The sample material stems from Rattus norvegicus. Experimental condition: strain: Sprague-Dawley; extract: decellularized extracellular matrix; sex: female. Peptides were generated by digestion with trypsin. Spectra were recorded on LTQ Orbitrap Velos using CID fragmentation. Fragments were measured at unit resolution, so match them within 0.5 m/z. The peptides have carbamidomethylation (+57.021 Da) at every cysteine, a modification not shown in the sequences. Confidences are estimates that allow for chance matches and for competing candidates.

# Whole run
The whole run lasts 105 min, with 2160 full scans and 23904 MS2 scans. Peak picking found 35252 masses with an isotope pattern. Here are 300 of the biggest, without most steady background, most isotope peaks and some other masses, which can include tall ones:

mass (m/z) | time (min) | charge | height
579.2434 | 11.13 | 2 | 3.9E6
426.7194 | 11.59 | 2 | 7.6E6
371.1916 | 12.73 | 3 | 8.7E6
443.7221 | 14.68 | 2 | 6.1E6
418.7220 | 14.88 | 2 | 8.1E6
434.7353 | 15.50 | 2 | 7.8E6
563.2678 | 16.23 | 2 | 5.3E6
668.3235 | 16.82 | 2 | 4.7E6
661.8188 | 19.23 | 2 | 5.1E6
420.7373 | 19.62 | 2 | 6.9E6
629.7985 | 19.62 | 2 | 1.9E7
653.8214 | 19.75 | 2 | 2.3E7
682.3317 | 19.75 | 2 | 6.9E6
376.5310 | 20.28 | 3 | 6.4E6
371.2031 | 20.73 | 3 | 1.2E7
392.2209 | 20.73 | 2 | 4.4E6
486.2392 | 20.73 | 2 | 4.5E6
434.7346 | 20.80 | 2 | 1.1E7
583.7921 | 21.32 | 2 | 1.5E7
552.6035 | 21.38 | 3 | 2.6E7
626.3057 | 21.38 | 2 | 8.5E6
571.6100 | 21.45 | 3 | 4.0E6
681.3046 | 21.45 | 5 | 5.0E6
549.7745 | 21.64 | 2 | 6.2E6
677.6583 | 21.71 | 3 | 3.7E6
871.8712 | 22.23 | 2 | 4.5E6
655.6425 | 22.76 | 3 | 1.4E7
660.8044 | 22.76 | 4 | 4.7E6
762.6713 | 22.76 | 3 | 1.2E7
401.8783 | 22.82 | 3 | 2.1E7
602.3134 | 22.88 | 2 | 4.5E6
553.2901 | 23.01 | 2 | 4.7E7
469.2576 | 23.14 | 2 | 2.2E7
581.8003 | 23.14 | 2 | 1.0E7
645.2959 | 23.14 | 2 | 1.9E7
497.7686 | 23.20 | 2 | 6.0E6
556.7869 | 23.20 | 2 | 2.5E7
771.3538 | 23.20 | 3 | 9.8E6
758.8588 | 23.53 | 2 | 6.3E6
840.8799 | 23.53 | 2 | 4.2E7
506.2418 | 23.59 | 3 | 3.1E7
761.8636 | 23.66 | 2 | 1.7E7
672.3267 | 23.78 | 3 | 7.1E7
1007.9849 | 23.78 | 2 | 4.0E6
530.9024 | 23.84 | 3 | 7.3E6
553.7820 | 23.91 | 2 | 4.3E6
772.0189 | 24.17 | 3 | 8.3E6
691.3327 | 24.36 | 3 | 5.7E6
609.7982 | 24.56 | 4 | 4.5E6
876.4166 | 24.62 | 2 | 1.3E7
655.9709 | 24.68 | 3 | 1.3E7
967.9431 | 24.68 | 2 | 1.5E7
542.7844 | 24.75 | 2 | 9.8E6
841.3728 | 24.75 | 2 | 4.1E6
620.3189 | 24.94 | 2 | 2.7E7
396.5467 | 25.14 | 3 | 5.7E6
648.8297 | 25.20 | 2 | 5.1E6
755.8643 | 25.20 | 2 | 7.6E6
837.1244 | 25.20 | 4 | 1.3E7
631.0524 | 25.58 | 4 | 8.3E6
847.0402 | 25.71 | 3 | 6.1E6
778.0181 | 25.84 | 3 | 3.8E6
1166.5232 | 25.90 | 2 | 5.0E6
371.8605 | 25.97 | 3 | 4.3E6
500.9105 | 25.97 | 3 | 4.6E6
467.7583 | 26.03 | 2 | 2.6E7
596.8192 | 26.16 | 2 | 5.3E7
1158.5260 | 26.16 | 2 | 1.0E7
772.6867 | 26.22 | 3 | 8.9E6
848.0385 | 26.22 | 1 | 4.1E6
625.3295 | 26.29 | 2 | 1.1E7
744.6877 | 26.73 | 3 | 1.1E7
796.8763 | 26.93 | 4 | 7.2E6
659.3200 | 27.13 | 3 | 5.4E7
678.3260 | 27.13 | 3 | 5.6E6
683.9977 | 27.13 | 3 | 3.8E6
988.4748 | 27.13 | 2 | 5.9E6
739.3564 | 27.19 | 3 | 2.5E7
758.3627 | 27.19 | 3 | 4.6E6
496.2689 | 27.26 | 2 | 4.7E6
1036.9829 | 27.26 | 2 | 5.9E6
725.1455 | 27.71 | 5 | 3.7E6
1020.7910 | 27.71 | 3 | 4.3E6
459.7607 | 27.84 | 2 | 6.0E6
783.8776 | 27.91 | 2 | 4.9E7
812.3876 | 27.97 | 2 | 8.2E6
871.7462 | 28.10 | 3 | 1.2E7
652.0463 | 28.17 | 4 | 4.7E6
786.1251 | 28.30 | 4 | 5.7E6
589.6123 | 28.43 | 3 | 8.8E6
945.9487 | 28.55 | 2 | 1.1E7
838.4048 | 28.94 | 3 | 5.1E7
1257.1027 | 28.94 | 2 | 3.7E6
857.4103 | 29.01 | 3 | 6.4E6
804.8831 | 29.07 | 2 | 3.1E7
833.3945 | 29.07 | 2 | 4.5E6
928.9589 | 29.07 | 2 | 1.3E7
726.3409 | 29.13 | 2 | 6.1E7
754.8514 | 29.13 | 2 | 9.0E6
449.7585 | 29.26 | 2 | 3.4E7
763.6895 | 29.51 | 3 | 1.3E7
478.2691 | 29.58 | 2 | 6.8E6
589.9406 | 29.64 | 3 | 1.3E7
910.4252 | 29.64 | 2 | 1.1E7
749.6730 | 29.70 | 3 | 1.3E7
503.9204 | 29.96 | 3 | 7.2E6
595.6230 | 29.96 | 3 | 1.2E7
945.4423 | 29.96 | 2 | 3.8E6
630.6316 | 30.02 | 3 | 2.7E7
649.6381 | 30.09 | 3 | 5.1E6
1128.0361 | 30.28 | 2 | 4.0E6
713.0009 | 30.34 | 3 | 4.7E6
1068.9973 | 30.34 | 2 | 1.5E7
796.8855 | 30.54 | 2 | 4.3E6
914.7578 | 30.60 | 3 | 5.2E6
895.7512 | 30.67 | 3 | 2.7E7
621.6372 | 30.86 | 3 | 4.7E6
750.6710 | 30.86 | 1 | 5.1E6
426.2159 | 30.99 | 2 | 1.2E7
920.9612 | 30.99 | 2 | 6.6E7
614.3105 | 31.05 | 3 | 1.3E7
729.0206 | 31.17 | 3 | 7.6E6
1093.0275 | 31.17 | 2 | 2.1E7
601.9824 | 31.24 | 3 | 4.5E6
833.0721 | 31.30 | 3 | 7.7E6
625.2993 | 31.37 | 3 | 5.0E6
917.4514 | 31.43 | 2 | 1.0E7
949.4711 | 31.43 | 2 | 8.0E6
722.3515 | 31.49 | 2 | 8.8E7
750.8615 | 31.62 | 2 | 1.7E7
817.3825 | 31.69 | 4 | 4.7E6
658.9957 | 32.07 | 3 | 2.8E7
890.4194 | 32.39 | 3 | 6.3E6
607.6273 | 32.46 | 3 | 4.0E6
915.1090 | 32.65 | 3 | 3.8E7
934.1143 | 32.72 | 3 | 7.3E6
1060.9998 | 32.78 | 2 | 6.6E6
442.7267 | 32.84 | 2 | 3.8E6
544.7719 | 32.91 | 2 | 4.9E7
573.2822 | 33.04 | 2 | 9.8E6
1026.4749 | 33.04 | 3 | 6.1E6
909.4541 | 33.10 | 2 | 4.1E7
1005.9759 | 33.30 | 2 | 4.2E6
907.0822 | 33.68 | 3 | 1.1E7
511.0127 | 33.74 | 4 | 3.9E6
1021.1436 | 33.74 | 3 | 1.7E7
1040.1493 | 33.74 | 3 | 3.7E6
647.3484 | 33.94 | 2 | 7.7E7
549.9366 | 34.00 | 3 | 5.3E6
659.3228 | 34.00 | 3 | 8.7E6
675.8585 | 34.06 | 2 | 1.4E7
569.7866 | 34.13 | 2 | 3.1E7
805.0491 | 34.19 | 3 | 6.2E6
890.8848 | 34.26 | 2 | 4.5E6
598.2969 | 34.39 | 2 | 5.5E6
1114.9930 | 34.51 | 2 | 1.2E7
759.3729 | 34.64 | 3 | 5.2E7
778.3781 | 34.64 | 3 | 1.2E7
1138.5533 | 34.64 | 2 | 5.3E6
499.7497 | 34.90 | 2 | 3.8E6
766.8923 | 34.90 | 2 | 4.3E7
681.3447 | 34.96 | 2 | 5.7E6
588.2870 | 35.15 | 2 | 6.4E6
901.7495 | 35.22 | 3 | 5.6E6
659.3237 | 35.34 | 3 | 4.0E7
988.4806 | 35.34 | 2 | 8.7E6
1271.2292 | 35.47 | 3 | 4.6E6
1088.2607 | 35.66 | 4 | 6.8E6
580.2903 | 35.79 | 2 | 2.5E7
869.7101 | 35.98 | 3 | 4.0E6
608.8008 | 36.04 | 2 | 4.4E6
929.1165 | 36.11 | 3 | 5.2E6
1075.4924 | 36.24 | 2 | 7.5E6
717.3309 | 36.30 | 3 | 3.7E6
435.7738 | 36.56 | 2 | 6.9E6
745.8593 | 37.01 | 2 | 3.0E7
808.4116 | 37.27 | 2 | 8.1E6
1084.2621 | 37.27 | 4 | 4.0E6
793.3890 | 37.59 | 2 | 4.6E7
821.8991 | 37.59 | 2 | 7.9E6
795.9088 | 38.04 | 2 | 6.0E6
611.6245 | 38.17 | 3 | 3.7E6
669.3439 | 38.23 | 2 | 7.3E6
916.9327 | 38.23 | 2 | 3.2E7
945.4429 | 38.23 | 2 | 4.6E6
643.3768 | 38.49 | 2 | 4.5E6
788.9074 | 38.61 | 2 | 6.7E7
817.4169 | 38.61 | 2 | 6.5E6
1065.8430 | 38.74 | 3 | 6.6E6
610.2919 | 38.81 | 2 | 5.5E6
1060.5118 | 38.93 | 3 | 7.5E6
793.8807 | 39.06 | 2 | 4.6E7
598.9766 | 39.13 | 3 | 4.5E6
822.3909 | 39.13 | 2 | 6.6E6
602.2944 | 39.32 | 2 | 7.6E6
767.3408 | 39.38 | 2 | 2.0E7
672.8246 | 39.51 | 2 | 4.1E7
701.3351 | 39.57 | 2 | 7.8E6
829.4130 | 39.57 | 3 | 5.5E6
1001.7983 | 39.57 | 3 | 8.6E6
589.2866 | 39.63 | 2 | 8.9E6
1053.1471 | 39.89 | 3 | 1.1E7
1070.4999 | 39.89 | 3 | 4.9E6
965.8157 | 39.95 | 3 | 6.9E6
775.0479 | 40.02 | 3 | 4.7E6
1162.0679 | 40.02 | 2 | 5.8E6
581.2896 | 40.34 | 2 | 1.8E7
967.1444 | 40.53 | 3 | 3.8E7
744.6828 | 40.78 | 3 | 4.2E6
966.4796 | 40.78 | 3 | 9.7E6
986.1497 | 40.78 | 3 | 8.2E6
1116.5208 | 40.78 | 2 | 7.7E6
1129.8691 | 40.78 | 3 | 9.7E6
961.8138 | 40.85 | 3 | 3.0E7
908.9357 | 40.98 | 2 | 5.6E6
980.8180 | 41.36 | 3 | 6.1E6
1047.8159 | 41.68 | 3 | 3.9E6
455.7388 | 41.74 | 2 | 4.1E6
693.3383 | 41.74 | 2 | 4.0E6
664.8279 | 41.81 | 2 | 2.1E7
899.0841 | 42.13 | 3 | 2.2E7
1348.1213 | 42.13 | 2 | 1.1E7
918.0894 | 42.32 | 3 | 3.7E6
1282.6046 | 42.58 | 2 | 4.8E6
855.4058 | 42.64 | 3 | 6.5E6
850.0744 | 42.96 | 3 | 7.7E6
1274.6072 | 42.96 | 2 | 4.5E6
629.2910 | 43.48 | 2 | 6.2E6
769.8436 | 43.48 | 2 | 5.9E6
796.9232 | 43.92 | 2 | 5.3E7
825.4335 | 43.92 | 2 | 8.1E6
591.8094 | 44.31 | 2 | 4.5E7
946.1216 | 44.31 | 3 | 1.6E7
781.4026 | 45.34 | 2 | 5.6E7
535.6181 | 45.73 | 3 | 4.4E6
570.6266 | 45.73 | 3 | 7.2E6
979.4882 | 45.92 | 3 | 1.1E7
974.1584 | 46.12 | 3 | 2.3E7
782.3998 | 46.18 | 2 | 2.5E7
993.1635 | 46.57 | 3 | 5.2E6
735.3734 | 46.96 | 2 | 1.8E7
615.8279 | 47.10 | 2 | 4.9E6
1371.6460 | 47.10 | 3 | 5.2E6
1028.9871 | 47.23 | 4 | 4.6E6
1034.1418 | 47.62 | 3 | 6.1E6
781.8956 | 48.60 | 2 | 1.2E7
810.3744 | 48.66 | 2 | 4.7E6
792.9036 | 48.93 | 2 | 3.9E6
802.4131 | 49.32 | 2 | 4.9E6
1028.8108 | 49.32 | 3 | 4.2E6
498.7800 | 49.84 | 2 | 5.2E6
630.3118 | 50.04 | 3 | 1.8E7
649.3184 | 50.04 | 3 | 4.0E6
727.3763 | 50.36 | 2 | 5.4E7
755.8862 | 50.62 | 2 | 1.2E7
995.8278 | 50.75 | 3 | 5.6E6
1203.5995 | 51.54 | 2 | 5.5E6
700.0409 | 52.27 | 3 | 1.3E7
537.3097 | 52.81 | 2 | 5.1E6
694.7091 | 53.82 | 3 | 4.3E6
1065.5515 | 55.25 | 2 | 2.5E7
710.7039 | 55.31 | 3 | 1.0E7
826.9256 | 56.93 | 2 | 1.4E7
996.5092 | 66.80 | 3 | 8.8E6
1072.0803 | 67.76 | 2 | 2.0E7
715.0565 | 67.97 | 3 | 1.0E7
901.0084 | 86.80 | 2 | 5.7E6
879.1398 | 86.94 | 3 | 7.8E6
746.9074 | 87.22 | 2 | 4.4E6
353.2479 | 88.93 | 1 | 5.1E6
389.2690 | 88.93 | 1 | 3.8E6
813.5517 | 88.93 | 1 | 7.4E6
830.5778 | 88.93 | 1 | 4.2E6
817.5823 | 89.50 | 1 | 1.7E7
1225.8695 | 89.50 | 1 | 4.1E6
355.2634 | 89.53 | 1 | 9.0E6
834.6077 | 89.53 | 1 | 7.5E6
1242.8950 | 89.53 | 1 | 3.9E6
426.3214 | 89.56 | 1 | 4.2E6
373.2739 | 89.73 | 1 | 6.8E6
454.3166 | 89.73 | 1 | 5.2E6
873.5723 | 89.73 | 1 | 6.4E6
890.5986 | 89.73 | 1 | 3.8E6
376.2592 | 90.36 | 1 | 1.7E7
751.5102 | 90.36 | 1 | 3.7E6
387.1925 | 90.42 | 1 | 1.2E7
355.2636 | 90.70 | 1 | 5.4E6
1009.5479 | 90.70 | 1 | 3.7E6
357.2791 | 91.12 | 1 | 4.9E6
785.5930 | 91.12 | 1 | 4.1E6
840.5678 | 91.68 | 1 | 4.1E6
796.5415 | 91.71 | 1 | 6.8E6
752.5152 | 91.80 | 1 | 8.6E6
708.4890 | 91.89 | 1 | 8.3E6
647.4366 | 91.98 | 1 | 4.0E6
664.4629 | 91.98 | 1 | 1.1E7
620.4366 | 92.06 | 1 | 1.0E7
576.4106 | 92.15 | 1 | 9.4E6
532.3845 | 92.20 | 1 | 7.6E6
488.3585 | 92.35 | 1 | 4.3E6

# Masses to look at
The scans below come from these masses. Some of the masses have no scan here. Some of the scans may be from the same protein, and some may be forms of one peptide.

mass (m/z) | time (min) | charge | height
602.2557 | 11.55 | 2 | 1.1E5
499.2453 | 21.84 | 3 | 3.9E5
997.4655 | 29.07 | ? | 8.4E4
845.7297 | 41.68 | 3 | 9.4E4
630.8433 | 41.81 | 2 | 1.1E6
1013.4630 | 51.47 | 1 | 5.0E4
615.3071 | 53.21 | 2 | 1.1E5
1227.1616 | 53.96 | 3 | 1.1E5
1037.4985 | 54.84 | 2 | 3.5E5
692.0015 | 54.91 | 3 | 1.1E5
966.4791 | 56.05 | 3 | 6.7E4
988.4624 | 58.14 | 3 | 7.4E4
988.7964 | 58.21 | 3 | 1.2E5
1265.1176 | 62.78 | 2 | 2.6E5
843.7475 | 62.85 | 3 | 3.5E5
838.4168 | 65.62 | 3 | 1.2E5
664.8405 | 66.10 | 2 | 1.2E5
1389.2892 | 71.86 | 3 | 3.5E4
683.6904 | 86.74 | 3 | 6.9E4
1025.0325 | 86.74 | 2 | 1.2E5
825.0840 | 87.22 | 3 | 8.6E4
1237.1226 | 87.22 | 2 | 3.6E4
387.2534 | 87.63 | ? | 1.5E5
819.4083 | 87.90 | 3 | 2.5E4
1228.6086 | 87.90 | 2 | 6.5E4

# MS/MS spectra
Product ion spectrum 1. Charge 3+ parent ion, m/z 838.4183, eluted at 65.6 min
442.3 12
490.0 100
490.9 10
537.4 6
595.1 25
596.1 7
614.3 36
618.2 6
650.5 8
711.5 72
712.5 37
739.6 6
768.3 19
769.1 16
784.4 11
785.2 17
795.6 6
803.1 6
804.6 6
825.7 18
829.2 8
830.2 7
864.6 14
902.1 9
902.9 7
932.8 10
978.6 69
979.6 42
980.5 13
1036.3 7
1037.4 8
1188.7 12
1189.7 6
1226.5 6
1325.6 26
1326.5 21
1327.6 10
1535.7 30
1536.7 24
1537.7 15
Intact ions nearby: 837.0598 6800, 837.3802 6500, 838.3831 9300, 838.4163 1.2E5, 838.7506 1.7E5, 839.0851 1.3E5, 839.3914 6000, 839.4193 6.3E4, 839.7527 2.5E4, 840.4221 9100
Fragment assignments: {"y4": 442.3, "y10(2+)": 490.0, "y12(2+)": 595.1, "b7": 650.5, "y7": 711.5, "y7+i": 712.5, "y15(2+) or b15(2+)": 768.3, "y16(2+)": 825.7, "b9 or y9-NH3": 864.6, "b18(2+)": 902.1, "y18(2+)": 932.8, "y10": 978.6, "y12": 1188.7, "y12+i": 1189.7, "b12": 1226.5, "b13": 1325.6, "b13+i": 1326.5, "b15": 1535.7, "b15+i": 1536.7}
Potential peptides:
1) GEP[Oxidation]GPPVDVDSCVPIPGLP[Oxidation]GVP[Oxidation]GPR (speculative)

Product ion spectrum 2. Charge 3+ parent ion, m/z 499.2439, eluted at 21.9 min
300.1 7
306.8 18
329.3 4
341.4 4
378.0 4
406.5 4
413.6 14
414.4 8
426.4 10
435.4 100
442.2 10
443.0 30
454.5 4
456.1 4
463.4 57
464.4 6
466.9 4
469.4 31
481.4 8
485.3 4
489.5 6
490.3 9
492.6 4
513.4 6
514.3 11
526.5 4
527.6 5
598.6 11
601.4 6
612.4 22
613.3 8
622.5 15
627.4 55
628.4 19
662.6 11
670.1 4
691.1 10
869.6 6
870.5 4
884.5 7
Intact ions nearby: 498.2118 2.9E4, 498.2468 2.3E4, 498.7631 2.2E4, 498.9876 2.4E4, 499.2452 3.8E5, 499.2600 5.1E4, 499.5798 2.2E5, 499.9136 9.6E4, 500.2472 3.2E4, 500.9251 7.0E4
Fragment assignments: {"y6(2+)": 306.8, "y9-H2O(2+)": 426.4, "y9(2+)": 435.4, "y4": 442.2, "b9(2+)": 443.0, "y5-H2O": 481.4, "b10-H2O(2+)": 490.3, "b5": 514.3, "y6": 612.4, "y6+i": 613.3, "b6": 627.4, "b6+i": 628.4, "y9": 869.6, "b9": 884.5}
Potential peptides:
1) RGQDGIP[Oxidation]GSP[Oxidation]GPP[Oxidation]GR (speculative)
2) RGQDGIP[Oxidation]GSP[Oxidation]GP[Oxidation]PGR (speculative)
The doubt is over which residue is modified.

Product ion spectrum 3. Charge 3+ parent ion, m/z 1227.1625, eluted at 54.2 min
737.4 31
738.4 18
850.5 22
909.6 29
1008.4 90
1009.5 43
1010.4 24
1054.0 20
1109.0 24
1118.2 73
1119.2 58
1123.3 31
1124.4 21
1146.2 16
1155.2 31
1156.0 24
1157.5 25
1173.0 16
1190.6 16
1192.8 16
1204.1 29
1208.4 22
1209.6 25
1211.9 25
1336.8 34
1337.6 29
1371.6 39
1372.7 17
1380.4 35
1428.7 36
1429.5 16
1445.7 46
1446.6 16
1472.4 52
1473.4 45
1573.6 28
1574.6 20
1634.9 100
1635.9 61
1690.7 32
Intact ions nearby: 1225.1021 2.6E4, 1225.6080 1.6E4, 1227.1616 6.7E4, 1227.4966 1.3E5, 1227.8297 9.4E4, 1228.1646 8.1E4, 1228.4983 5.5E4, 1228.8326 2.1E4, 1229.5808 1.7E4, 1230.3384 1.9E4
Fragment assignments: {"b7": 737.4, "b7+i": 738.4, "y7": 850.5, "b16(2+)": 909.6, "y9": 1008.4, "y9+i": 1009.5, "b18(2+)": 1054.0, "y19-H2O(2+)": 1109.0, "y19(2+)": 1118.2, "y10": 1123.3, "y10+i": 1124.4, "b20-H2O(2+)": 1146.2, "b20(2+)": 1155.2, "b11": 1157.5, "y20-H2O(2+)": 1173.0, "b23(2+)": 1336.8, "y12": 1371.6, "y12+i": 1372.7, "y23(2+)": 1380.4, "y24(2+)": 1428.7, "b13": 1445.7, "b13+i": 1446.6, "y25(2+)": 1472.4, "y14": 1573.6, "y14+i": 1574.6, "y28(2+)": 1634.9}
Potential peptides:
1) APDQPLDSPHVCQPCDCESDFTDGTCEDLTGR (good)

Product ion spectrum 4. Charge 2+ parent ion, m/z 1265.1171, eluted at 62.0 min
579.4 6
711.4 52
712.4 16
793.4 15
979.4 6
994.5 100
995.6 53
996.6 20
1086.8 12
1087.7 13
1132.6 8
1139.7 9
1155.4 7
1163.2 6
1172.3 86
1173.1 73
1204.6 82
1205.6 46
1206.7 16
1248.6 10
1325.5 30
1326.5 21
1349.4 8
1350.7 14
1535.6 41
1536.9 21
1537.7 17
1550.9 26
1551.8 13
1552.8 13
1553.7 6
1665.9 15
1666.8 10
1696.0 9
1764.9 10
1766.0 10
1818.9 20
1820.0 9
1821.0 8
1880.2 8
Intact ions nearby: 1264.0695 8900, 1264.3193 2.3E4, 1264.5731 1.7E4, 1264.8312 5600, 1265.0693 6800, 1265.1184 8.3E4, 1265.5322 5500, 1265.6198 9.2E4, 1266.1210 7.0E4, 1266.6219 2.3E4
Fragment assignments: {"y7": 711.4, "y7+i": 712.4, "b10": 979.4, "y10": 994.5, "y10+i": 995.6, "y23-H2O(2+)": 1163.2, "y23(2+)": 1172.3, "y12": 1204.6, "y12+i": 1205.6, "b13": 1325.5, "b13+i": 1326.5, "b15": 1535.6, "y15": 1550.9, "y15+i": 1551.8, "y16": 1665.9, "y16+i": 1666.8, "y17": 1764.9, "y17+i": 1766.0, "b18": 1818.9, "b18+i": 1820.0, "y18": 1880.2}
Potential peptides:
1) GEP[Oxidation]GPPVDVDSCVPIP[Oxidation]GLP[Oxidation]GVP[Oxidation]GPR (speculative)

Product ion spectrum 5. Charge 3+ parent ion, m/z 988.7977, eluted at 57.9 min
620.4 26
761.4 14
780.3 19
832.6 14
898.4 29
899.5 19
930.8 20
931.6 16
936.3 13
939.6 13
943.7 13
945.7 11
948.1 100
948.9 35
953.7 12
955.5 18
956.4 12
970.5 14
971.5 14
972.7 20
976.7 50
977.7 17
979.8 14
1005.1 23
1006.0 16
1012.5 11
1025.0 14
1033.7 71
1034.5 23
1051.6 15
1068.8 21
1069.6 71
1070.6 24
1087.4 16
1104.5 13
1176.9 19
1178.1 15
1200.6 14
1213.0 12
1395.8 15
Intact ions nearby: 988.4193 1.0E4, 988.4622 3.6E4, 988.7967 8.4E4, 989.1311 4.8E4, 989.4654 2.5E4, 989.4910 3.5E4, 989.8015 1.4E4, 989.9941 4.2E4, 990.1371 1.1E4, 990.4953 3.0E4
Fragment assignments: {"y5": 620.4, "y6": 780.3, "b9": 898.4, "y16(2+)": 948.1, "b10": 955.5, "b10+i": 956.4, "y17(2+)": 976.7, "y18(2+)": 1005.1, "b11": 1012.5, "y19(2+)": 1033.7, "b12-H2O": 1051.6, "b12": 1069.6, "b12+i": 1070.6, "y8": 1087.4, "y22(2+)": 1176.9, "y9": 1200.6}
Potential peptides:
1) VVLEVASEAGGGPPASNVELCM[Oxidation]CPANYR at M+1 (good)

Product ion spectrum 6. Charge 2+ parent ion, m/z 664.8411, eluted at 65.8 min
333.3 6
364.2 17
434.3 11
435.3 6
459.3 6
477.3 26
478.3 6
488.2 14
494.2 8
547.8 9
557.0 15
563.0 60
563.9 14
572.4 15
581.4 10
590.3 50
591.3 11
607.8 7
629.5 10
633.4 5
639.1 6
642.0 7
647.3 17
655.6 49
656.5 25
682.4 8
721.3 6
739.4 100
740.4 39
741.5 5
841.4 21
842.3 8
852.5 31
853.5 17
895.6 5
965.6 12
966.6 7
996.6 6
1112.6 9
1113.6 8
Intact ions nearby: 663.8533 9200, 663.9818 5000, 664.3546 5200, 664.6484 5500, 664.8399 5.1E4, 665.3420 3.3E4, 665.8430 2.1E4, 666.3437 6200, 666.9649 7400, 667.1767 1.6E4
Fragment assignments: {"y3": 333.3, "b3": 364.2, "y4": 434.3, "b4-H2O": 459.3, "b4": 477.3, "b4+i": 478.3, "y10(2+)": 557.0, "b5-H2O": 572.4, "y5": 581.4, "b5": 590.3, "b5+i": 591.3, "b6": 647.3, "precursor-H2O(2+)": 655.6, "y6": 682.4, "y7-H2O": 721.3, "y7": 739.4, "y7+i": 740.4, "y8": 852.5, "y8+i": 853.5, "b8": 895.6, "y9": 965.6, "y9+i": 966.6, "b9": 996.6, "y10": 1112.6}
Potential peptides:
1) SEFLLGTFTGEK (firm)

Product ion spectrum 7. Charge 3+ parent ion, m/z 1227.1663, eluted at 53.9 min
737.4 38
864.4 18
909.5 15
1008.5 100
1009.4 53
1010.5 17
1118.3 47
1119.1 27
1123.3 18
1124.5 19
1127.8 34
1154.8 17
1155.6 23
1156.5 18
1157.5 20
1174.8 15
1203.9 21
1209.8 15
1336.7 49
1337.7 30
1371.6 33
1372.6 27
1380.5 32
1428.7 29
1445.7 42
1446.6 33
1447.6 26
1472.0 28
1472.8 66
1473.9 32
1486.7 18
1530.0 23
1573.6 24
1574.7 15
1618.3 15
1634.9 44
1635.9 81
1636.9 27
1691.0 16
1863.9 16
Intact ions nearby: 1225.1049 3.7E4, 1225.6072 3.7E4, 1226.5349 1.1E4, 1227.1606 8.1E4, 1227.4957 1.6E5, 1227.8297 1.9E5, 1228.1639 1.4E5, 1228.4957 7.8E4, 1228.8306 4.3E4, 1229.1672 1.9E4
The same precursor as scan 3 and at about the same time. The peaks in common include that scan's b23(2+), y9, y10, y12, y14, y19(2+), y25(2+) and y28(2+).
Fragment assignments: {"b7": 737.4, "b16(2+)": 909.5, "y9": 1008.5, "y9+i": 1009.4, "y19(2+)": 1118.3, "y10": 1123.3, "b20(2+)": 1154.8, "b11": 1157.5, "b23(2+)": 1336.7, "y12": 1371.6, "y12+i": 1372.6, "y24(2+) or b13-NH3": 1428.7, "b13": 1445.7, "b13+i": 1446.6, "y25(2+)": 1472.0, "y13 or b26-H2O(2+)": 1486.7, "y26(2+)": 1530.0, "y14": 1573.6, "y14+i": 1574.7, "y28(2+)": 1634.9}
Potential peptides:
1) APDQPLDSPHVCQPCDCESDFTDGTCEDLTGR (good)

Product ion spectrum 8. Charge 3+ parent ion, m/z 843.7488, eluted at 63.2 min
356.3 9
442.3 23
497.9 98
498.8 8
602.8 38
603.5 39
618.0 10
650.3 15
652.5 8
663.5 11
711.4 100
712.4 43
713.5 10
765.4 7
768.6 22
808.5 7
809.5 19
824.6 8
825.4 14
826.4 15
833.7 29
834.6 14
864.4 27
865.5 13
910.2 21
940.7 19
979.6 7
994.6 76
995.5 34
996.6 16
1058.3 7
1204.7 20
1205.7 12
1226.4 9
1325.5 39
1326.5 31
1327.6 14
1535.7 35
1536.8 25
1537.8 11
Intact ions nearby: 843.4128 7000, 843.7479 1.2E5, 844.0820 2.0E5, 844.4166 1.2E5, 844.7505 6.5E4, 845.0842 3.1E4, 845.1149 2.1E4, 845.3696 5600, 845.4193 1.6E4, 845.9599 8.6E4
Fragment assignments: {"y7(2+)": 356.3, "y4": 442.3, "y10(2+)": 497.9, "y12(2+)": 602.8, "b7": 650.3, "y13(2+)": 652.5, "b13(2+)": 663.5, "y7": 711.4, "y7+i": 712.4, "b8": 765.4, "b15(2+)": 768.6, "b16(2+)": 825.4, "y16(2+)": 833.7, "b9": 864.4, "b9+i": 865.5, "b18(2+)": 910.2, "y18(2+)": 940.7, "b10": 979.6, "y10": 994.6, "y10+i": 995.5, "y12": 1204.7, "y12+i": 1205.7, "b12": 1226.4, "b13": 1325.5, "b13+i": 1326.5, "b15": 1535.7, "b15+i": 1536.8}
Potential peptides:
1) GEP[Oxidation]GPPVDVDSCVPIP[Oxidation]GLP[Oxidation]GVP[Oxidation]GPR (speculative)

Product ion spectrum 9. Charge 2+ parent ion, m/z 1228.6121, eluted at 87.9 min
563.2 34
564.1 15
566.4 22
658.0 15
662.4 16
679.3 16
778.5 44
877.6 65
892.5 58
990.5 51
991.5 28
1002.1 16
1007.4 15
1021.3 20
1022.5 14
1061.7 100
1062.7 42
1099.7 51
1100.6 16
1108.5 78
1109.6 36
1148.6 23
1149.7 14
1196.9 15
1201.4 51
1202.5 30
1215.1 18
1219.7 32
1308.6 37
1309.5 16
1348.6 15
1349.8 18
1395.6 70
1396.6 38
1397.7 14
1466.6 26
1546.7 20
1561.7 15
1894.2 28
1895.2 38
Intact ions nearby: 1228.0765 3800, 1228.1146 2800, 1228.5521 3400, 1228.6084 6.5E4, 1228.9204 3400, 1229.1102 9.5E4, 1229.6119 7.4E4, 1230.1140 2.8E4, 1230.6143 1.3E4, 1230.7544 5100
Fragment assignments: {"y5": 563.2, "y5+i": 564.1, "b5": 566.4, "y6 or b6-NH3": 662.4, "b6": 679.3, "b7": 778.5, "b8": 877.6, "y8": 892.5, "b9": 990.5, "b9+i": 991.5, "y9": 1021.3, "b10": 1061.7, "b10+i": 1062.7, "y21(2+)": 1099.7, "y10": 1108.5, "y10+i": 1109.6, "b11": 1148.6, "b11+i": 1149.7, "y12": 1308.6, "y12+i": 1309.5, "b13": 1348.6, "y13": 1395.6, "y13+i": 1396.6, "y14": 1466.6, "b15-H2O": 1546.7, "y15-H2O": 1561.7}
Potential peptides:
1) [Gln->pyro-Glu]-QFPPILVVLASAESEDDVEEASK (firm)

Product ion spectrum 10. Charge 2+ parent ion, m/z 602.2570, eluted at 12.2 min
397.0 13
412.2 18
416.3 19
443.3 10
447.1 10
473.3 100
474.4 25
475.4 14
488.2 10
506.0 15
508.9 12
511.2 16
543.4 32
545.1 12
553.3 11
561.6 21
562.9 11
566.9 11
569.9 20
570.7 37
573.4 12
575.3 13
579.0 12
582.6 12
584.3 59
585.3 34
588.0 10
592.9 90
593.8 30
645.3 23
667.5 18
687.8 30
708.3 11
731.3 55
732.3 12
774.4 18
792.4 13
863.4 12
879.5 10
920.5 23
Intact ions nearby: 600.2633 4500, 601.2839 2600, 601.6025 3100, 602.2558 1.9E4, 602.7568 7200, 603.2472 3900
Fragment assignments: {"y7(2+)": 397.0, "b5": 412.2, "y4": 473.3, "y4+i": 474.4, "y6": 645.3, "b8": 731.3, "b8+i": 732.3, "y7": 792.4, "y8": 863.4, "y9": 920.5}
Potential peptides:
1) GPEGAM[Oxidation]GDP[Oxidation]GQR (fair)

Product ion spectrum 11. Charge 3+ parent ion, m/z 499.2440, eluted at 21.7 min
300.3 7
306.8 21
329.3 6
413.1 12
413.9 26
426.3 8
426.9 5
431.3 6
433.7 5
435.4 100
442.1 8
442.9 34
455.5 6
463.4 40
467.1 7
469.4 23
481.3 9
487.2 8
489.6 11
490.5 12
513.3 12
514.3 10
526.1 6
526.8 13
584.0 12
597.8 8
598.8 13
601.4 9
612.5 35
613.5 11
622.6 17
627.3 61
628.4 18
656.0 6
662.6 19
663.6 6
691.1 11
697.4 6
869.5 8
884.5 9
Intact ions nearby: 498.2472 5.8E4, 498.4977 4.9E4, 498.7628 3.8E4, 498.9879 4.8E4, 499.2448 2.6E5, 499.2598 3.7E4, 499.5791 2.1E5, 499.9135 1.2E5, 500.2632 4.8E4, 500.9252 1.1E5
Fragment assignments: {"y6(2+)": 306.8, "y9-H2O(2+)": 426.3, "y9(2+)": 435.4, "b9(2+)": 442.9, "y5-H2O": 481.3, "b10-H2O(2+)": 490.5, "y6": 612.5, "y6+i": 613.5, "b6": 627.3, "b6+i": 628.4, "y9": 869.5, "b9": 884.5}
Potential peptides:
1) RGQDGIP[Oxidation]GSP[Oxidation]GPP[Oxidation]GR (speculative)
2) RGQDGIP[Oxidation]GSP[Oxidation]GP[Oxidation]PGR (speculative)
The doubt is over which residue is modified.

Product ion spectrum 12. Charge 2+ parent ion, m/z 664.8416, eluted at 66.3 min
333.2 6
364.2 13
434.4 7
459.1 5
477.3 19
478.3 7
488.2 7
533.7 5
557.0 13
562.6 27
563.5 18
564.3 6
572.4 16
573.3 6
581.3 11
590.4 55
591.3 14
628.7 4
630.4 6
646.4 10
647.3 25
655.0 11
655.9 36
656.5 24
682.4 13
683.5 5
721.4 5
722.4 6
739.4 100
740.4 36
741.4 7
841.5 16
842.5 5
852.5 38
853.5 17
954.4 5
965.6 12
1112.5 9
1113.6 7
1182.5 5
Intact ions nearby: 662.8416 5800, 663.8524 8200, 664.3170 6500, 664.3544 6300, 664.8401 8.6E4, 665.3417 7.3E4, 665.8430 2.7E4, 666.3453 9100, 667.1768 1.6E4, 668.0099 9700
The same precursor as scan 6. The peaks in common include that scan's y4, y5, y6, y7, y8, y9, y10 and y10(2+).
Fragment assignments: {"y3": 333.2, "b3": 364.2, "y4": 434.4, "b4-H2O": 459.1, "b4": 477.3, "b4+i": 478.3, "y10(2+)": 557.0, "b5-H2O": 572.4, "y5": 581.3, "b5": 590.4, "b5+i": 591.3, "b6-NH3": 630.4, "b6": 647.3, "precursor-H2O(2+)": 655.9, "y6": 682.4, "y6+i": 683.5, "y7-H2O": 721.4, "y7-NH3": 722.4, "y7": 739.4, "y7+i": 740.4, "y8": 852.5, "y8+i": 853.5, "y9": 965.6, "y10": 1112.5, "y10+i": 1113.6, "b11": 1182.5}
Potential peptides:
1) SEFLLGTFTGEK (firm)

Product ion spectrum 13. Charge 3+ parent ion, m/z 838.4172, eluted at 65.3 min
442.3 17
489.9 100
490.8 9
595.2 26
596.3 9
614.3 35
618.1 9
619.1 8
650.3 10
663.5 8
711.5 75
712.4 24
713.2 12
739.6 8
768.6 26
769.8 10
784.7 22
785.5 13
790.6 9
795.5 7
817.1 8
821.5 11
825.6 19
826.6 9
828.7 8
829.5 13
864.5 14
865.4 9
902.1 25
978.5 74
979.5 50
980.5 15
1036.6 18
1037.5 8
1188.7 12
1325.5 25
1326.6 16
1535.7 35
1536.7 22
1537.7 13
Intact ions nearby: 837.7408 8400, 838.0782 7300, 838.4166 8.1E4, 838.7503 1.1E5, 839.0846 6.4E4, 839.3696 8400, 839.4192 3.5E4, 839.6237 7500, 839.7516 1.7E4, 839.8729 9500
Fragment assignments: {"y4": 442.3, "y10(2+)": 489.9, "y12(2+)": 595.2, "b7": 650.3, "b13(2+)": 663.5, "y7": 711.5, "y7+i": 712.4, "b15(2+)": 768.6, "y16(2+)": 825.6, "b9 or y9-NH3": 864.5, "b18(2+)": 902.1, "y10": 978.5, "b21(2+)": 1036.6, "y12": 1188.7, "b13": 1325.5, "b13+i": 1326.6, "b15": 1535.7, "b15+i": 1536.7}
Potential peptides:
1) GEP[Oxidation]GPPVDVDSCVPIPGLP[Oxidation]GVP[Oxidation]GPR (speculative)

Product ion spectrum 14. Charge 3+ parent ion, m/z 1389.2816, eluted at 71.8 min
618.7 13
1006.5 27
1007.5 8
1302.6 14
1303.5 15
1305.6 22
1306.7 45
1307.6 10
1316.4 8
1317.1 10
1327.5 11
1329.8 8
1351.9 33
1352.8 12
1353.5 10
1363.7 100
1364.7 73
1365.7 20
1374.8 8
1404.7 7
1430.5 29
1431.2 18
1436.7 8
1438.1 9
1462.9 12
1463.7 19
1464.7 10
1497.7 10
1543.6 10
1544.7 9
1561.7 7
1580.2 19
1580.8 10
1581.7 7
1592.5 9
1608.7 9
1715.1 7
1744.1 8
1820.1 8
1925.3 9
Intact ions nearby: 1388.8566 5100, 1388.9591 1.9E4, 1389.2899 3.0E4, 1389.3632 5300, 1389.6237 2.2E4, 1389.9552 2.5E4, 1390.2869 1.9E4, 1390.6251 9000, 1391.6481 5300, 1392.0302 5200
Fragment assignments: {"b9": 1006.5, "b9+i": 1007.5, "y23(2+)": 1303.5, "b12": 1305.6, "b24(2+)": 1316.4, "y37-H2O(3+)": 1329.8, "b25(2+)": 1351.9, "y12": 1364.7, "y12+i": 1365.7, "a13": 1374.8, "y26(2+)": 1430.5, "y13": 1463.7, "y13+i": 1464.7, "y29(2+)": 1580.2, "y36(2+)": 1925.3}
Potential peptides:
1) CRPGFVSSDPSDPASPCVSCPCPLAVPSNN[Deamidated]FADGCILR at M+1 (speculative)
2) CRPGFVSSDPSDPASPCVSCPCPLAVPSN[Deamidated]NFADGCILR at M+1 (speculative)

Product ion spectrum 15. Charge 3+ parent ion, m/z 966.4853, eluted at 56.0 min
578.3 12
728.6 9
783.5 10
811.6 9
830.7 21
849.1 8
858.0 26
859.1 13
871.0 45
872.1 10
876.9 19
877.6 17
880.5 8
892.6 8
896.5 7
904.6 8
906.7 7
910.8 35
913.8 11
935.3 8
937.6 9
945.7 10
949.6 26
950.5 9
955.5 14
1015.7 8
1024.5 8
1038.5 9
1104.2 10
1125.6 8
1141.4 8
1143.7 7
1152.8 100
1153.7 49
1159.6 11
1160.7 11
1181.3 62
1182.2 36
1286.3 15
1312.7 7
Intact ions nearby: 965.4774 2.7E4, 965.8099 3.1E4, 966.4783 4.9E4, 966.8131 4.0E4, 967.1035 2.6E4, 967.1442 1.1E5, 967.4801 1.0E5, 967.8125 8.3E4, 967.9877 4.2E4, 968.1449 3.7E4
Fragment assignments: no assignments
Potential peptides: no peptide assigned

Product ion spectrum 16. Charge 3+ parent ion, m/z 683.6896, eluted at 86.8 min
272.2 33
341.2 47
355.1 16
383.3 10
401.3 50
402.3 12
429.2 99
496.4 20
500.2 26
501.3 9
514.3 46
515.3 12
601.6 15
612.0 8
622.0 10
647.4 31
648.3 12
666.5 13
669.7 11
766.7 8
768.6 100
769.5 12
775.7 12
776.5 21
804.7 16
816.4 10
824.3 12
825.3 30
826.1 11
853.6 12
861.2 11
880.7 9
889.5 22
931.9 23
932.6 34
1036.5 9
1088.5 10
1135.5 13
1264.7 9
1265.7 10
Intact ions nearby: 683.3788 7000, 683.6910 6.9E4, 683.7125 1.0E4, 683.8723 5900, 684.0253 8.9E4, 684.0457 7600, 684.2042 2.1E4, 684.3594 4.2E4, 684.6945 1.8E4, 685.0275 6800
Fragment assignments: {"y2": 272.2, "b4-H2O or y3-H2O": 383.3, "y3 or b4": 401.3, "b5-H2O": 496.4, "y4": 500.2, "y4+i": 501.3, "b5": 514.3, "b5+i": 515.3, "y5": 647.4, "y5+i": 648.3, "b14-H2O(2+)": 766.7, "y13(2+)": 768.6, "b14(2+)": 775.7, "y6": 776.5, "y14(2+) or b15(2+)": 825.3, "b16-H2O(2+)": 880.7, "b16(2+)": 889.5, "y16(2+)": 931.9}
Potential peptides:
1) SVTLIPVEEFSAEFVEPR (good)

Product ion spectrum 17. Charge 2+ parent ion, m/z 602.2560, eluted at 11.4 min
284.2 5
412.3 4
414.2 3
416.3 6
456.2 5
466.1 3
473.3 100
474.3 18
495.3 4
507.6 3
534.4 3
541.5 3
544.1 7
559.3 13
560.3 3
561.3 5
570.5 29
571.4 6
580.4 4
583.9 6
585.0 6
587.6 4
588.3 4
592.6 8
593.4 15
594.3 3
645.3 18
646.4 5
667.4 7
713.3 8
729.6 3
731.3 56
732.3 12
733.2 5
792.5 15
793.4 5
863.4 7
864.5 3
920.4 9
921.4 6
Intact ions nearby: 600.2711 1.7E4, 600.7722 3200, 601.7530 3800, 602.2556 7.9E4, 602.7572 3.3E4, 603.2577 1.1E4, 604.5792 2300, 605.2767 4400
Fragment assignments: {"b3": 284.2, "b5": 412.3, "y4-NH3": 456.2, "y4": 473.3, "y4+i": 474.3, "b6": 559.3, "b6+i": 560.3, "y5": 588.3, "precursor-H2O(2+)": 593.4, "y6": 645.3, "y6+i": 646.4, "b8-H2O": 713.3, "b8": 731.3, "b8+i": 732.3, "y7": 792.5, "y7+i": 793.4, "y8": 863.4, "y8+i": 864.5, "y9": 920.4, "y9+i": 921.4}
Potential peptides:
1) GPEGAM[Oxidation]GDP[Oxidation]GQR (fair)

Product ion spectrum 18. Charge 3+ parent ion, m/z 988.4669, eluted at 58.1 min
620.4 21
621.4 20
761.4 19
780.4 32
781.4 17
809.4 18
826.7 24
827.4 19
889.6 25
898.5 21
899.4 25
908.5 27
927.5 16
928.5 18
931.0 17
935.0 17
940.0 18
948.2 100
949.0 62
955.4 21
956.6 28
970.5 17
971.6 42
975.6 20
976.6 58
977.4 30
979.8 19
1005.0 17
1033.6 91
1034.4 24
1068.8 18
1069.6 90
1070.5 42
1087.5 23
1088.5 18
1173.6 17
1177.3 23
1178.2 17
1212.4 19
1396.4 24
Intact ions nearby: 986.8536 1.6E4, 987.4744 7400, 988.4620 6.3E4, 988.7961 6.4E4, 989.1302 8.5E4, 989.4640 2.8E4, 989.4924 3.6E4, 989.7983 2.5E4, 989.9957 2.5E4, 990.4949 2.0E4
Fragment assignments: {"y5": 620.4, "y6": 780.4, "y6+i": 781.4, "b8": 827.4, "b9": 898.5, "y15(2+)": 899.4, "y7": 927.5, "y16(2+)": 948.2, "b10": 955.4, "y17(2+)": 976.6, "y18(2+)": 1005.0, "y19(2+)": 1033.6, "b12": 1069.6, "b12+i": 1070.5, "y8": 1087.5, "y8+i": 1088.5, "y22(2+)": 1177.3, "b24-H2O(2+) or y23(2+)": 1212.4}
Potential peptides:
1) VVLEVASEAGGGPPASNVELCM[Oxidation]CPANYR (good)

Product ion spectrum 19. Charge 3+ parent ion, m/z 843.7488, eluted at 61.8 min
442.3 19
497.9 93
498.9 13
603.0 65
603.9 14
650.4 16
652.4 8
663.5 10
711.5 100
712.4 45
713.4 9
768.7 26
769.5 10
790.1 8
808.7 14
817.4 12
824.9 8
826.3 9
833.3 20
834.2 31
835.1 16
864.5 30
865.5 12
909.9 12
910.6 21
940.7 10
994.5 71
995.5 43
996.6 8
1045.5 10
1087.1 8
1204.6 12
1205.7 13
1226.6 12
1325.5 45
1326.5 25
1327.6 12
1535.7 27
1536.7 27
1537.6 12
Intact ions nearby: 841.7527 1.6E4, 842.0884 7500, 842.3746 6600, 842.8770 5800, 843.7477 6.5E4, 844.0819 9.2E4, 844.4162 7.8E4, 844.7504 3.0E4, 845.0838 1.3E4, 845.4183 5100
Fragment assignments: {"y4": 442.3, "y10(2+)": 497.9, "y12(2+)": 603.0, "b7": 650.4, "y13(2+)": 652.4, "b13(2+)": 663.5, "y7": 711.5, "y7+i": 712.4, "b15(2+)": 768.7, "y16(2+)": 833.3, "b9": 864.5, "b9+i": 865.5, "b18(2+)": 909.9, "y18(2+)": 940.7, "y10": 994.5, "y10+i": 995.5, "y21(2+)": 1087.1, "y12": 1204.6, "b12": 1226.6, "b13": 1325.5, "b13+i": 1326.5, "b15": 1535.7, "b15+i": 1536.7}
Potential peptides:
1) GEP[Oxidation]GPPVDVDSCVPIP[Oxidation]GLP[Oxidation]GVP[Oxidation]GPR (speculative)

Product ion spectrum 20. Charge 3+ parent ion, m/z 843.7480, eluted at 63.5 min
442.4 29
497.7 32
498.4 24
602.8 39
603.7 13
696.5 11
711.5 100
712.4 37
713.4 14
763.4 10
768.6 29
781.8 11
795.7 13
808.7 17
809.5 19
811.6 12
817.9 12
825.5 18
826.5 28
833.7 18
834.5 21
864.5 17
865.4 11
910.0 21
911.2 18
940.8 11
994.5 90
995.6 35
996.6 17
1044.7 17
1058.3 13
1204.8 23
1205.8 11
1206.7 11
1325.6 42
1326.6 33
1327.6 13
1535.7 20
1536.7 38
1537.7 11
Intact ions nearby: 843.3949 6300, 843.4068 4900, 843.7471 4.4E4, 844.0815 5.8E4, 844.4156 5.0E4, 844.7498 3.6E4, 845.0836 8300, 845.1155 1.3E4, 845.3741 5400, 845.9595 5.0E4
Fragment assignments: {"y4": 442.4, "y10(2+)": 497.7, "y12(2+)": 602.8, "y7": 711.5, "y7+i": 712.4, "b15(2+)": 768.6, "y16(2+)": 833.7, "b9": 864.5, "b9+i": 865.4, "b18(2+)": 910.0, "y18(2+)": 940.8, "y10": 994.5, "y10+i": 995.6, "b21(2+)": 1044.7, "y12": 1204.8, "y12+i": 1205.8, "b13": 1325.6, "b13+i": 1326.6, "b15": 1535.7}
Potential peptides:
1) GEP[Oxidation]GPPVDVDSCVPIP[Oxidation]GLP[Oxidation]GVP[Oxidation]GPR (speculative)

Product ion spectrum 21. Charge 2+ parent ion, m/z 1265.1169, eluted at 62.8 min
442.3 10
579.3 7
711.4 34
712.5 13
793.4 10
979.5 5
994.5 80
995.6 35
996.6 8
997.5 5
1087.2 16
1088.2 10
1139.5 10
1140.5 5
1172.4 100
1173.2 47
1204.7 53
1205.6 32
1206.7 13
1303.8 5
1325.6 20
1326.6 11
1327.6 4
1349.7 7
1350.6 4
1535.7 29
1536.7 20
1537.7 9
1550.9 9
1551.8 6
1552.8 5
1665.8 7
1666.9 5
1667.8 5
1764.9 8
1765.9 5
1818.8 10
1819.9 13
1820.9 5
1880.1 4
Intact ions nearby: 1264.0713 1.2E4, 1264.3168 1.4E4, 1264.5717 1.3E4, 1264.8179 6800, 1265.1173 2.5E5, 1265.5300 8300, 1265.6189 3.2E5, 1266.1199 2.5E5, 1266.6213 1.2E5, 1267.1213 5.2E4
Fragment assignments: {"y4": 442.3, "y7": 711.4, "y7+i": 712.5, "b10": 979.5, "y10": 994.5, "y10+i": 995.6, "y21(2+)": 1087.2, "y23(2+)": 1172.4, "y12": 1204.7, "y12+i": 1205.6, "y13": 1303.8, "b13": 1325.6, "b13+i": 1326.6, "b15": 1535.7, "b15+i": 1536.7, "y15": 1550.9, "y15+i": 1551.8, "y16": 1665.8, "y16+i": 1666.9, "y17": 1764.9, "y17+i": 1765.9, "b18": 1818.8, "b18+i": 1819.9, "y18": 1880.1}
Potential peptides:
1) GEP[Oxidation]GPPVDVDSCVPIP[Oxidation]GLP[Oxidation]GVP[Oxidation]GPR (speculative)

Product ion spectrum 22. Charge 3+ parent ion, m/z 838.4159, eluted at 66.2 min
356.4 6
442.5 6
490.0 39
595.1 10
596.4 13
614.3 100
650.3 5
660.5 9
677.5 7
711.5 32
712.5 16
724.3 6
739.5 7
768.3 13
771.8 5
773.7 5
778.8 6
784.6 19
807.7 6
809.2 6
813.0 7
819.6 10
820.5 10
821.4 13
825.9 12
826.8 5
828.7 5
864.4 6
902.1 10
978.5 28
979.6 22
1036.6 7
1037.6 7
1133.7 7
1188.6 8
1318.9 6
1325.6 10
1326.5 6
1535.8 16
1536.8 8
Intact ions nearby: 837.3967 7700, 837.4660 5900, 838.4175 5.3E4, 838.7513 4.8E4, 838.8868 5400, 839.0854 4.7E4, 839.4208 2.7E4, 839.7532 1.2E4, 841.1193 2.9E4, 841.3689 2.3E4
Fragment assignments: {"y7(2+)": 356.4, "y4": 442.5, "y10(2+)": 490.0, "y12(2+)": 595.1, "b7": 650.3, "y7": 711.5, "y7+i": 712.5, "y14(2+)": 724.3, "y15(2+) or b15(2+)": 768.3, "y16(2+)": 825.9, "b9": 864.4, "b18(2+)": 902.1, "y10": 978.5, "b21(2+)": 1036.6, "y12": 1188.6, "b13": 1325.6, "b13+i": 1326.5, "b15": 1535.8, "b15+i": 1536.8}
Potential peptides:
1) GEP[Oxidation]GPPVDVDSCVPIPGLP[Oxidation]GVP[Oxidation]GPR (speculative)

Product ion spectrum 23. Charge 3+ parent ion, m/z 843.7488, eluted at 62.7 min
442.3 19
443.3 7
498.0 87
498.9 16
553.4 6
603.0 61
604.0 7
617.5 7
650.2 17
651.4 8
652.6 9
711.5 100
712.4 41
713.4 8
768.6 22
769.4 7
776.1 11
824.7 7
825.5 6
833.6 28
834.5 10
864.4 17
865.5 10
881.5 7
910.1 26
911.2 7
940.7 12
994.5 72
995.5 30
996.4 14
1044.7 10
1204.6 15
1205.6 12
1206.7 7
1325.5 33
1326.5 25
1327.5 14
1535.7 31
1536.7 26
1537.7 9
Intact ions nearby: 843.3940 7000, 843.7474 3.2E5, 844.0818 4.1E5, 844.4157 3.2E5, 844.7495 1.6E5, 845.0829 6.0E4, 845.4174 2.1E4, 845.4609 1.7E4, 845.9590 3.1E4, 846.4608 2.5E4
Fragment assignments: {"y4": 442.3, "y4+i": 443.3, "y10(2+)": 498.0, "y12(2+)": 603.0, "b7": 650.2, "y13(2+)": 652.6, "y7": 711.5, "y7+i": 712.4, "b15(2+)": 768.6, "y15(2+)": 776.1, "y16(2+)": 833.6, "b9": 864.4, "b9+i": 865.5, "y9": 881.5, "b18(2+)": 910.1, "y18(2+)": 940.7, "y10": 994.5, "y10+i": 995.5, "b21(2+)": 1044.7, "y12": 1204.6, "y12+i": 1205.6, "b13": 1325.5, "b13+i": 1326.5, "b15": 1535.7, "b15+i": 1536.7}
Potential peptides:
1) GEP[Oxidation]GPPVDVDSCVPIP[Oxidation]GLP[Oxidation]GVP[Oxidation]GPR (speculative)

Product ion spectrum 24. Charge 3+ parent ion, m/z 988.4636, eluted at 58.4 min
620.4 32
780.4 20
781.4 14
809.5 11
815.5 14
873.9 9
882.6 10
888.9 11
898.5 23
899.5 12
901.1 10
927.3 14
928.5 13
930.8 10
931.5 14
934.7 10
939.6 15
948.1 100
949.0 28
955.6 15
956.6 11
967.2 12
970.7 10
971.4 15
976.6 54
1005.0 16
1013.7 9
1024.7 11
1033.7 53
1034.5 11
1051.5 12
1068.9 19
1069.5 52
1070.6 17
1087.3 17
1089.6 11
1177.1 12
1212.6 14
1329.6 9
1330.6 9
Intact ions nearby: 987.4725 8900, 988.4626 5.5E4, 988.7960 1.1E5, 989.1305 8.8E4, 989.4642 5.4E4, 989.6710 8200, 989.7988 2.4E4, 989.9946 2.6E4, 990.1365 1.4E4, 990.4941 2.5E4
Same precursor as scan 18 and at about the same time. The peaks in common include scan 18's y6, y7, y8, y16(2+), y17(2+), y18(2+), y19(2+) and y22(2+).
Fragment assignments: {"y5": 620.4, "y6": 780.4, "y13(2+)": 815.5, "b19(2+)": 882.6, "b9": 898.5, "y7": 927.3, "y16(2+)": 948.1, "b10": 955.6, "b10+i": 956.6, "y17(2+)": 976.6, "y18(2+)": 1005.0, "y19(2+)": 1033.7, "b12-H2O": 1051.5, "y20(2+)": 1068.9, "y8": 1087.3, "y22(2+)": 1177.1, "y23(2+)": 1212.6, "y10": 1329.6, "y10+i": 1330.6}
Potential peptides:
1) VVLEVASEAGGGPPASNVELCM[Oxidation]CPANYR (firm)

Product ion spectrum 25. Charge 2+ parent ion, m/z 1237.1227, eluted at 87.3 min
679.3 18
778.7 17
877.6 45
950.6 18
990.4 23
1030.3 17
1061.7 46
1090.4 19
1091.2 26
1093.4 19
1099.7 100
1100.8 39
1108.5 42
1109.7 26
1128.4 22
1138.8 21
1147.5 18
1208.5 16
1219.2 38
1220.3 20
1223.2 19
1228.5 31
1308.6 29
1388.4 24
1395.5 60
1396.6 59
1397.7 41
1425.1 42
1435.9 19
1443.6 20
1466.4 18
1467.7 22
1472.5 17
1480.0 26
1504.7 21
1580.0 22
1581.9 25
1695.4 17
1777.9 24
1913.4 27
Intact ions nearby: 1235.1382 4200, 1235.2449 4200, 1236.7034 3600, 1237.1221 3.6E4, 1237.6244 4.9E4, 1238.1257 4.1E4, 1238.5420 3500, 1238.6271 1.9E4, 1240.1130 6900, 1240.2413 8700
Compared with scan 9, this peptide measures about 17.02 Da heavier. Recurring here: that scan's y10, y12, y13 and y21(2+).
Fragment assignments: {"b6-NH3": 679.3, "b8-NH3": 877.6, "b10-NH3": 1061.7, "y21(2+)": 1099.7, "y10": 1108.5, "precursor-H2O(2+)": 1228.5, "y12": 1308.6, "y13": 1395.5, "y13+i": 1396.6, "b14-NH3": 1435.9, "b15": 1581.9, "y17": 1777.9}
Potential peptides:
1) QFPPILVVLASAESEDDVEEASK (good)

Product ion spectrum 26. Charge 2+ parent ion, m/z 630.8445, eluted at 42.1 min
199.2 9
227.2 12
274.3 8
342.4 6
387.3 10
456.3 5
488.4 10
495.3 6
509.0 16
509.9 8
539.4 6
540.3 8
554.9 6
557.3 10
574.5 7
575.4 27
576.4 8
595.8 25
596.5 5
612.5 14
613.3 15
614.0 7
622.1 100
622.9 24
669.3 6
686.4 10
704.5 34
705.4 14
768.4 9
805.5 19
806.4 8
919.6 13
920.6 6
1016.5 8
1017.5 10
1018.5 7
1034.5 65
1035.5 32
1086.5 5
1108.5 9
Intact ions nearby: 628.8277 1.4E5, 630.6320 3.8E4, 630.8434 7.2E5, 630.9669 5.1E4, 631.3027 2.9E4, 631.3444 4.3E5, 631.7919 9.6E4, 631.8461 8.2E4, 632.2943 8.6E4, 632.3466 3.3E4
Fragment assignments: {"a2": 199.2, "b2": 227.2, "y2": 274.3, "b3": 342.4, "y3": 387.3, "b4": 456.3, "y4": 488.4, "y9-H2O(2+)": 509.0, "b5-H2O": 539.4, "b5-NH3": 540.3, "b5": 557.3, "y10(2+)": 574.5, "y5": 575.4, "y5+i": 576.4, "precursor-H2O(2+)": 622.1, "b6-NH3": 669.3, "b6": 686.4, "y6": 704.5, "y6+i": 705.4, "y7": 805.5, "y7+i": 806.4, "y8": 919.6, "y8+i": 920.6, "y9-H2O": 1016.5, "y9-NH3": 1017.5, "y9-NH3+i": 1018.5, "y9": 1034.5, "y9+i": 1035.5, "b10": 1086.5}
Potential peptides:
1) LLDNTESTLVR (firm)

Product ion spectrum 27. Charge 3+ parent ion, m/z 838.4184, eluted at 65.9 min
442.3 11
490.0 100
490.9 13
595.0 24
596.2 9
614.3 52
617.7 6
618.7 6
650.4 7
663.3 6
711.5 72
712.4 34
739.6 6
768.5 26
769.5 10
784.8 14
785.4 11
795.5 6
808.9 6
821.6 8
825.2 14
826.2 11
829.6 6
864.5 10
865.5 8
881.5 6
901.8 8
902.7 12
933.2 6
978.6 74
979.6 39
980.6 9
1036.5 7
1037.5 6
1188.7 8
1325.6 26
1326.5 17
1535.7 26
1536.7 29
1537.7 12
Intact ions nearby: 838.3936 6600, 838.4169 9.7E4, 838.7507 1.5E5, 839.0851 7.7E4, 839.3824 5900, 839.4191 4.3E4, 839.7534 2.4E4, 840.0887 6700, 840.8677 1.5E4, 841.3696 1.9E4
Fragment assignments: {"y4": 442.3, "y10(2+)": 490.0, "y12(2+)": 595.0, "b7": 650.4, "b13(2+)": 663.3, "y7": 711.5, "y7+i": 712.4, "b9": 864.5, "y9": 881.5, "b18(2+)": 901.8, "y10": 978.6, "b21(2+)": 1036.5, "y12": 1188.7, "b13": 1325.6, "b13+i": 1326.5, "b15": 1535.7, "b15+i": 1536.7}
Potential peptides:
1) GEP[Oxidation]GPPVDVDSCVPIPGLP[Oxidation]GVP[Oxidation]GPR (speculative)

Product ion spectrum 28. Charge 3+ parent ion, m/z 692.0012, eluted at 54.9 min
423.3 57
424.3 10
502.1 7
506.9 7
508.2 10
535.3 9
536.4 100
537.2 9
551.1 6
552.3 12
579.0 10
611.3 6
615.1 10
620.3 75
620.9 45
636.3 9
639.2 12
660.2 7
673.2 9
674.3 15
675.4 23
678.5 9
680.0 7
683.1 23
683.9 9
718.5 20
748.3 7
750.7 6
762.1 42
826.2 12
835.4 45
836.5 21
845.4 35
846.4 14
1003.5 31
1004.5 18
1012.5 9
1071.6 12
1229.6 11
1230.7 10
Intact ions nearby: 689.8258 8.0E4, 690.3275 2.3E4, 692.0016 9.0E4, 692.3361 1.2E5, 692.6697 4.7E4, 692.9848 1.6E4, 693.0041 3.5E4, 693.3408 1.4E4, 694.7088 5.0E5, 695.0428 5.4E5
Fragment assignments: {"y8(2+)": 423.3, "b9(2+)": 502.1, "b4-NH3": 535.3, "y10(2+)": 536.4, "b10(2+)": 551.1, "b4": 552.3, "y12(2+)": 620.3, "b5": 639.2, "y6-NH3": 674.3, "y14(2+)": 718.5, "y7": 748.3, "y15(2+)": 762.1, "y16(2+)": 826.2, "b7": 835.4, "b7+i": 836.5, "y8": 845.4, "y8+i": 846.4, "b9": 1003.5, "b9+i": 1004.5, "y10": 1071.6, "b11": 1229.6, "b11+i": 1230.7}
Potential peptides:
1) FYIQSPVPAPEPGENTGDR (good)

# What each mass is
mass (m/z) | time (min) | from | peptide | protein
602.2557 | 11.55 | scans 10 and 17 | GPEGAM[Oxidation]GDP[Oxidation]GQR (uncertain) | Col4a4, if the peptide is right
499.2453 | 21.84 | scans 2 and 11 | RGQDGIP[Oxidation]GSP[Oxidation]GPP[Oxidation]GR (only a guess) | Col4a4, if the peptide is right
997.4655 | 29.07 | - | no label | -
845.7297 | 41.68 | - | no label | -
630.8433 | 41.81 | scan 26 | LLDNTESTLVR | Lama5
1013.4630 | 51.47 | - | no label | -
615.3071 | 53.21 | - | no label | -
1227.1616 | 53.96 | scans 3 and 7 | APDQPLDSPHVCQPCDCESDFTDGTCEDLTGR | Lama5
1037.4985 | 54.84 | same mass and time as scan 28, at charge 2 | FYIQSPVPAPEPGENTGDR | Lama5
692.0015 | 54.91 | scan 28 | FYIQSPVPAPEPGENTGDR | Lama5
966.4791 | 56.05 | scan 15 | no label | -
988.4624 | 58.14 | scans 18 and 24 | VVLEVASEAGGGPPASNVELCM[Oxidation]CPANYR | Lama5
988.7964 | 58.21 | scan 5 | VVLEVASEAGGGPPASNVELCM[Oxidation]CPANYR at M+1 | Lama5
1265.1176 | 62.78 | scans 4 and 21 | GEP[Oxidation]GPPVDVDSCVPIP[Oxidation]GLP[Oxidation]GVP[Oxidation]GPR (only a guess) | Col4a4, if the peptide is right
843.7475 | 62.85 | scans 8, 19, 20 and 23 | GEP[Oxidation]GPPVDVDSCVPIP[Oxidation]GLP[Oxidation]GVP[Oxidation]GPR (only a guess) | Col4a4, if the peptide is right
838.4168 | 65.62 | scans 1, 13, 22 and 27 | GEP[Oxidation]GPPVDVDSCVPIPGLP[Oxidation]GVP[Oxidation]GPR (only a guess) | Col4a4, if the peptide is right
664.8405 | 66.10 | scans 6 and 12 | SEFLLGTFTGEK | Col6a6
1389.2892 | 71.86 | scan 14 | CRPGFVSSDPSDPASPCVSCPCPLAVPSNN[Deamidated]FADGCILR at M+1 (only a guess) | Lama5, if the peptide is right
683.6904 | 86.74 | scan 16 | SVTLIPVEEFSAEFVEPR | Lama5
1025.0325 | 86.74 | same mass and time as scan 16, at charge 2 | SVTLIPVEEFSAEFVEPR | Lama5
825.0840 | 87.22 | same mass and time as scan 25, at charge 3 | QFPPILVVLASAESEDDVEEASK | Col6a6
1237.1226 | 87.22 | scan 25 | QFPPILVVLASAESEDDVEEASK | Col6a6
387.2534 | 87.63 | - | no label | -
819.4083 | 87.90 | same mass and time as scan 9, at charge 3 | [Gln->pyro-Glu]-QFPPILVVLASAESEDDVEEASK | Col6a6
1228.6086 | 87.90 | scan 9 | [Gln->pyro-Glu]-QFPPILVVLASAESEDDVEEASK | Col6a6

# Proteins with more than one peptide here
- Scans 3, 5, 7, 16, 18, 24, 26 and 28: 5 peptides of Laminin subunit alpha-5 (Lama5, F1MAN8). These scans cover residues 419-450, 1190-1207, 1811-1838, 2265-2275 and 2762-2780 of its 3713 residues. Scan 14 may belong here too.
- Scans 6, 9, 12 and 25: 2 peptides of Collagen type VI alpha 6 chain (Col6a6, D3ZL10). These scans cover residues 129-151 and 1049-1060 of its 2264 residues.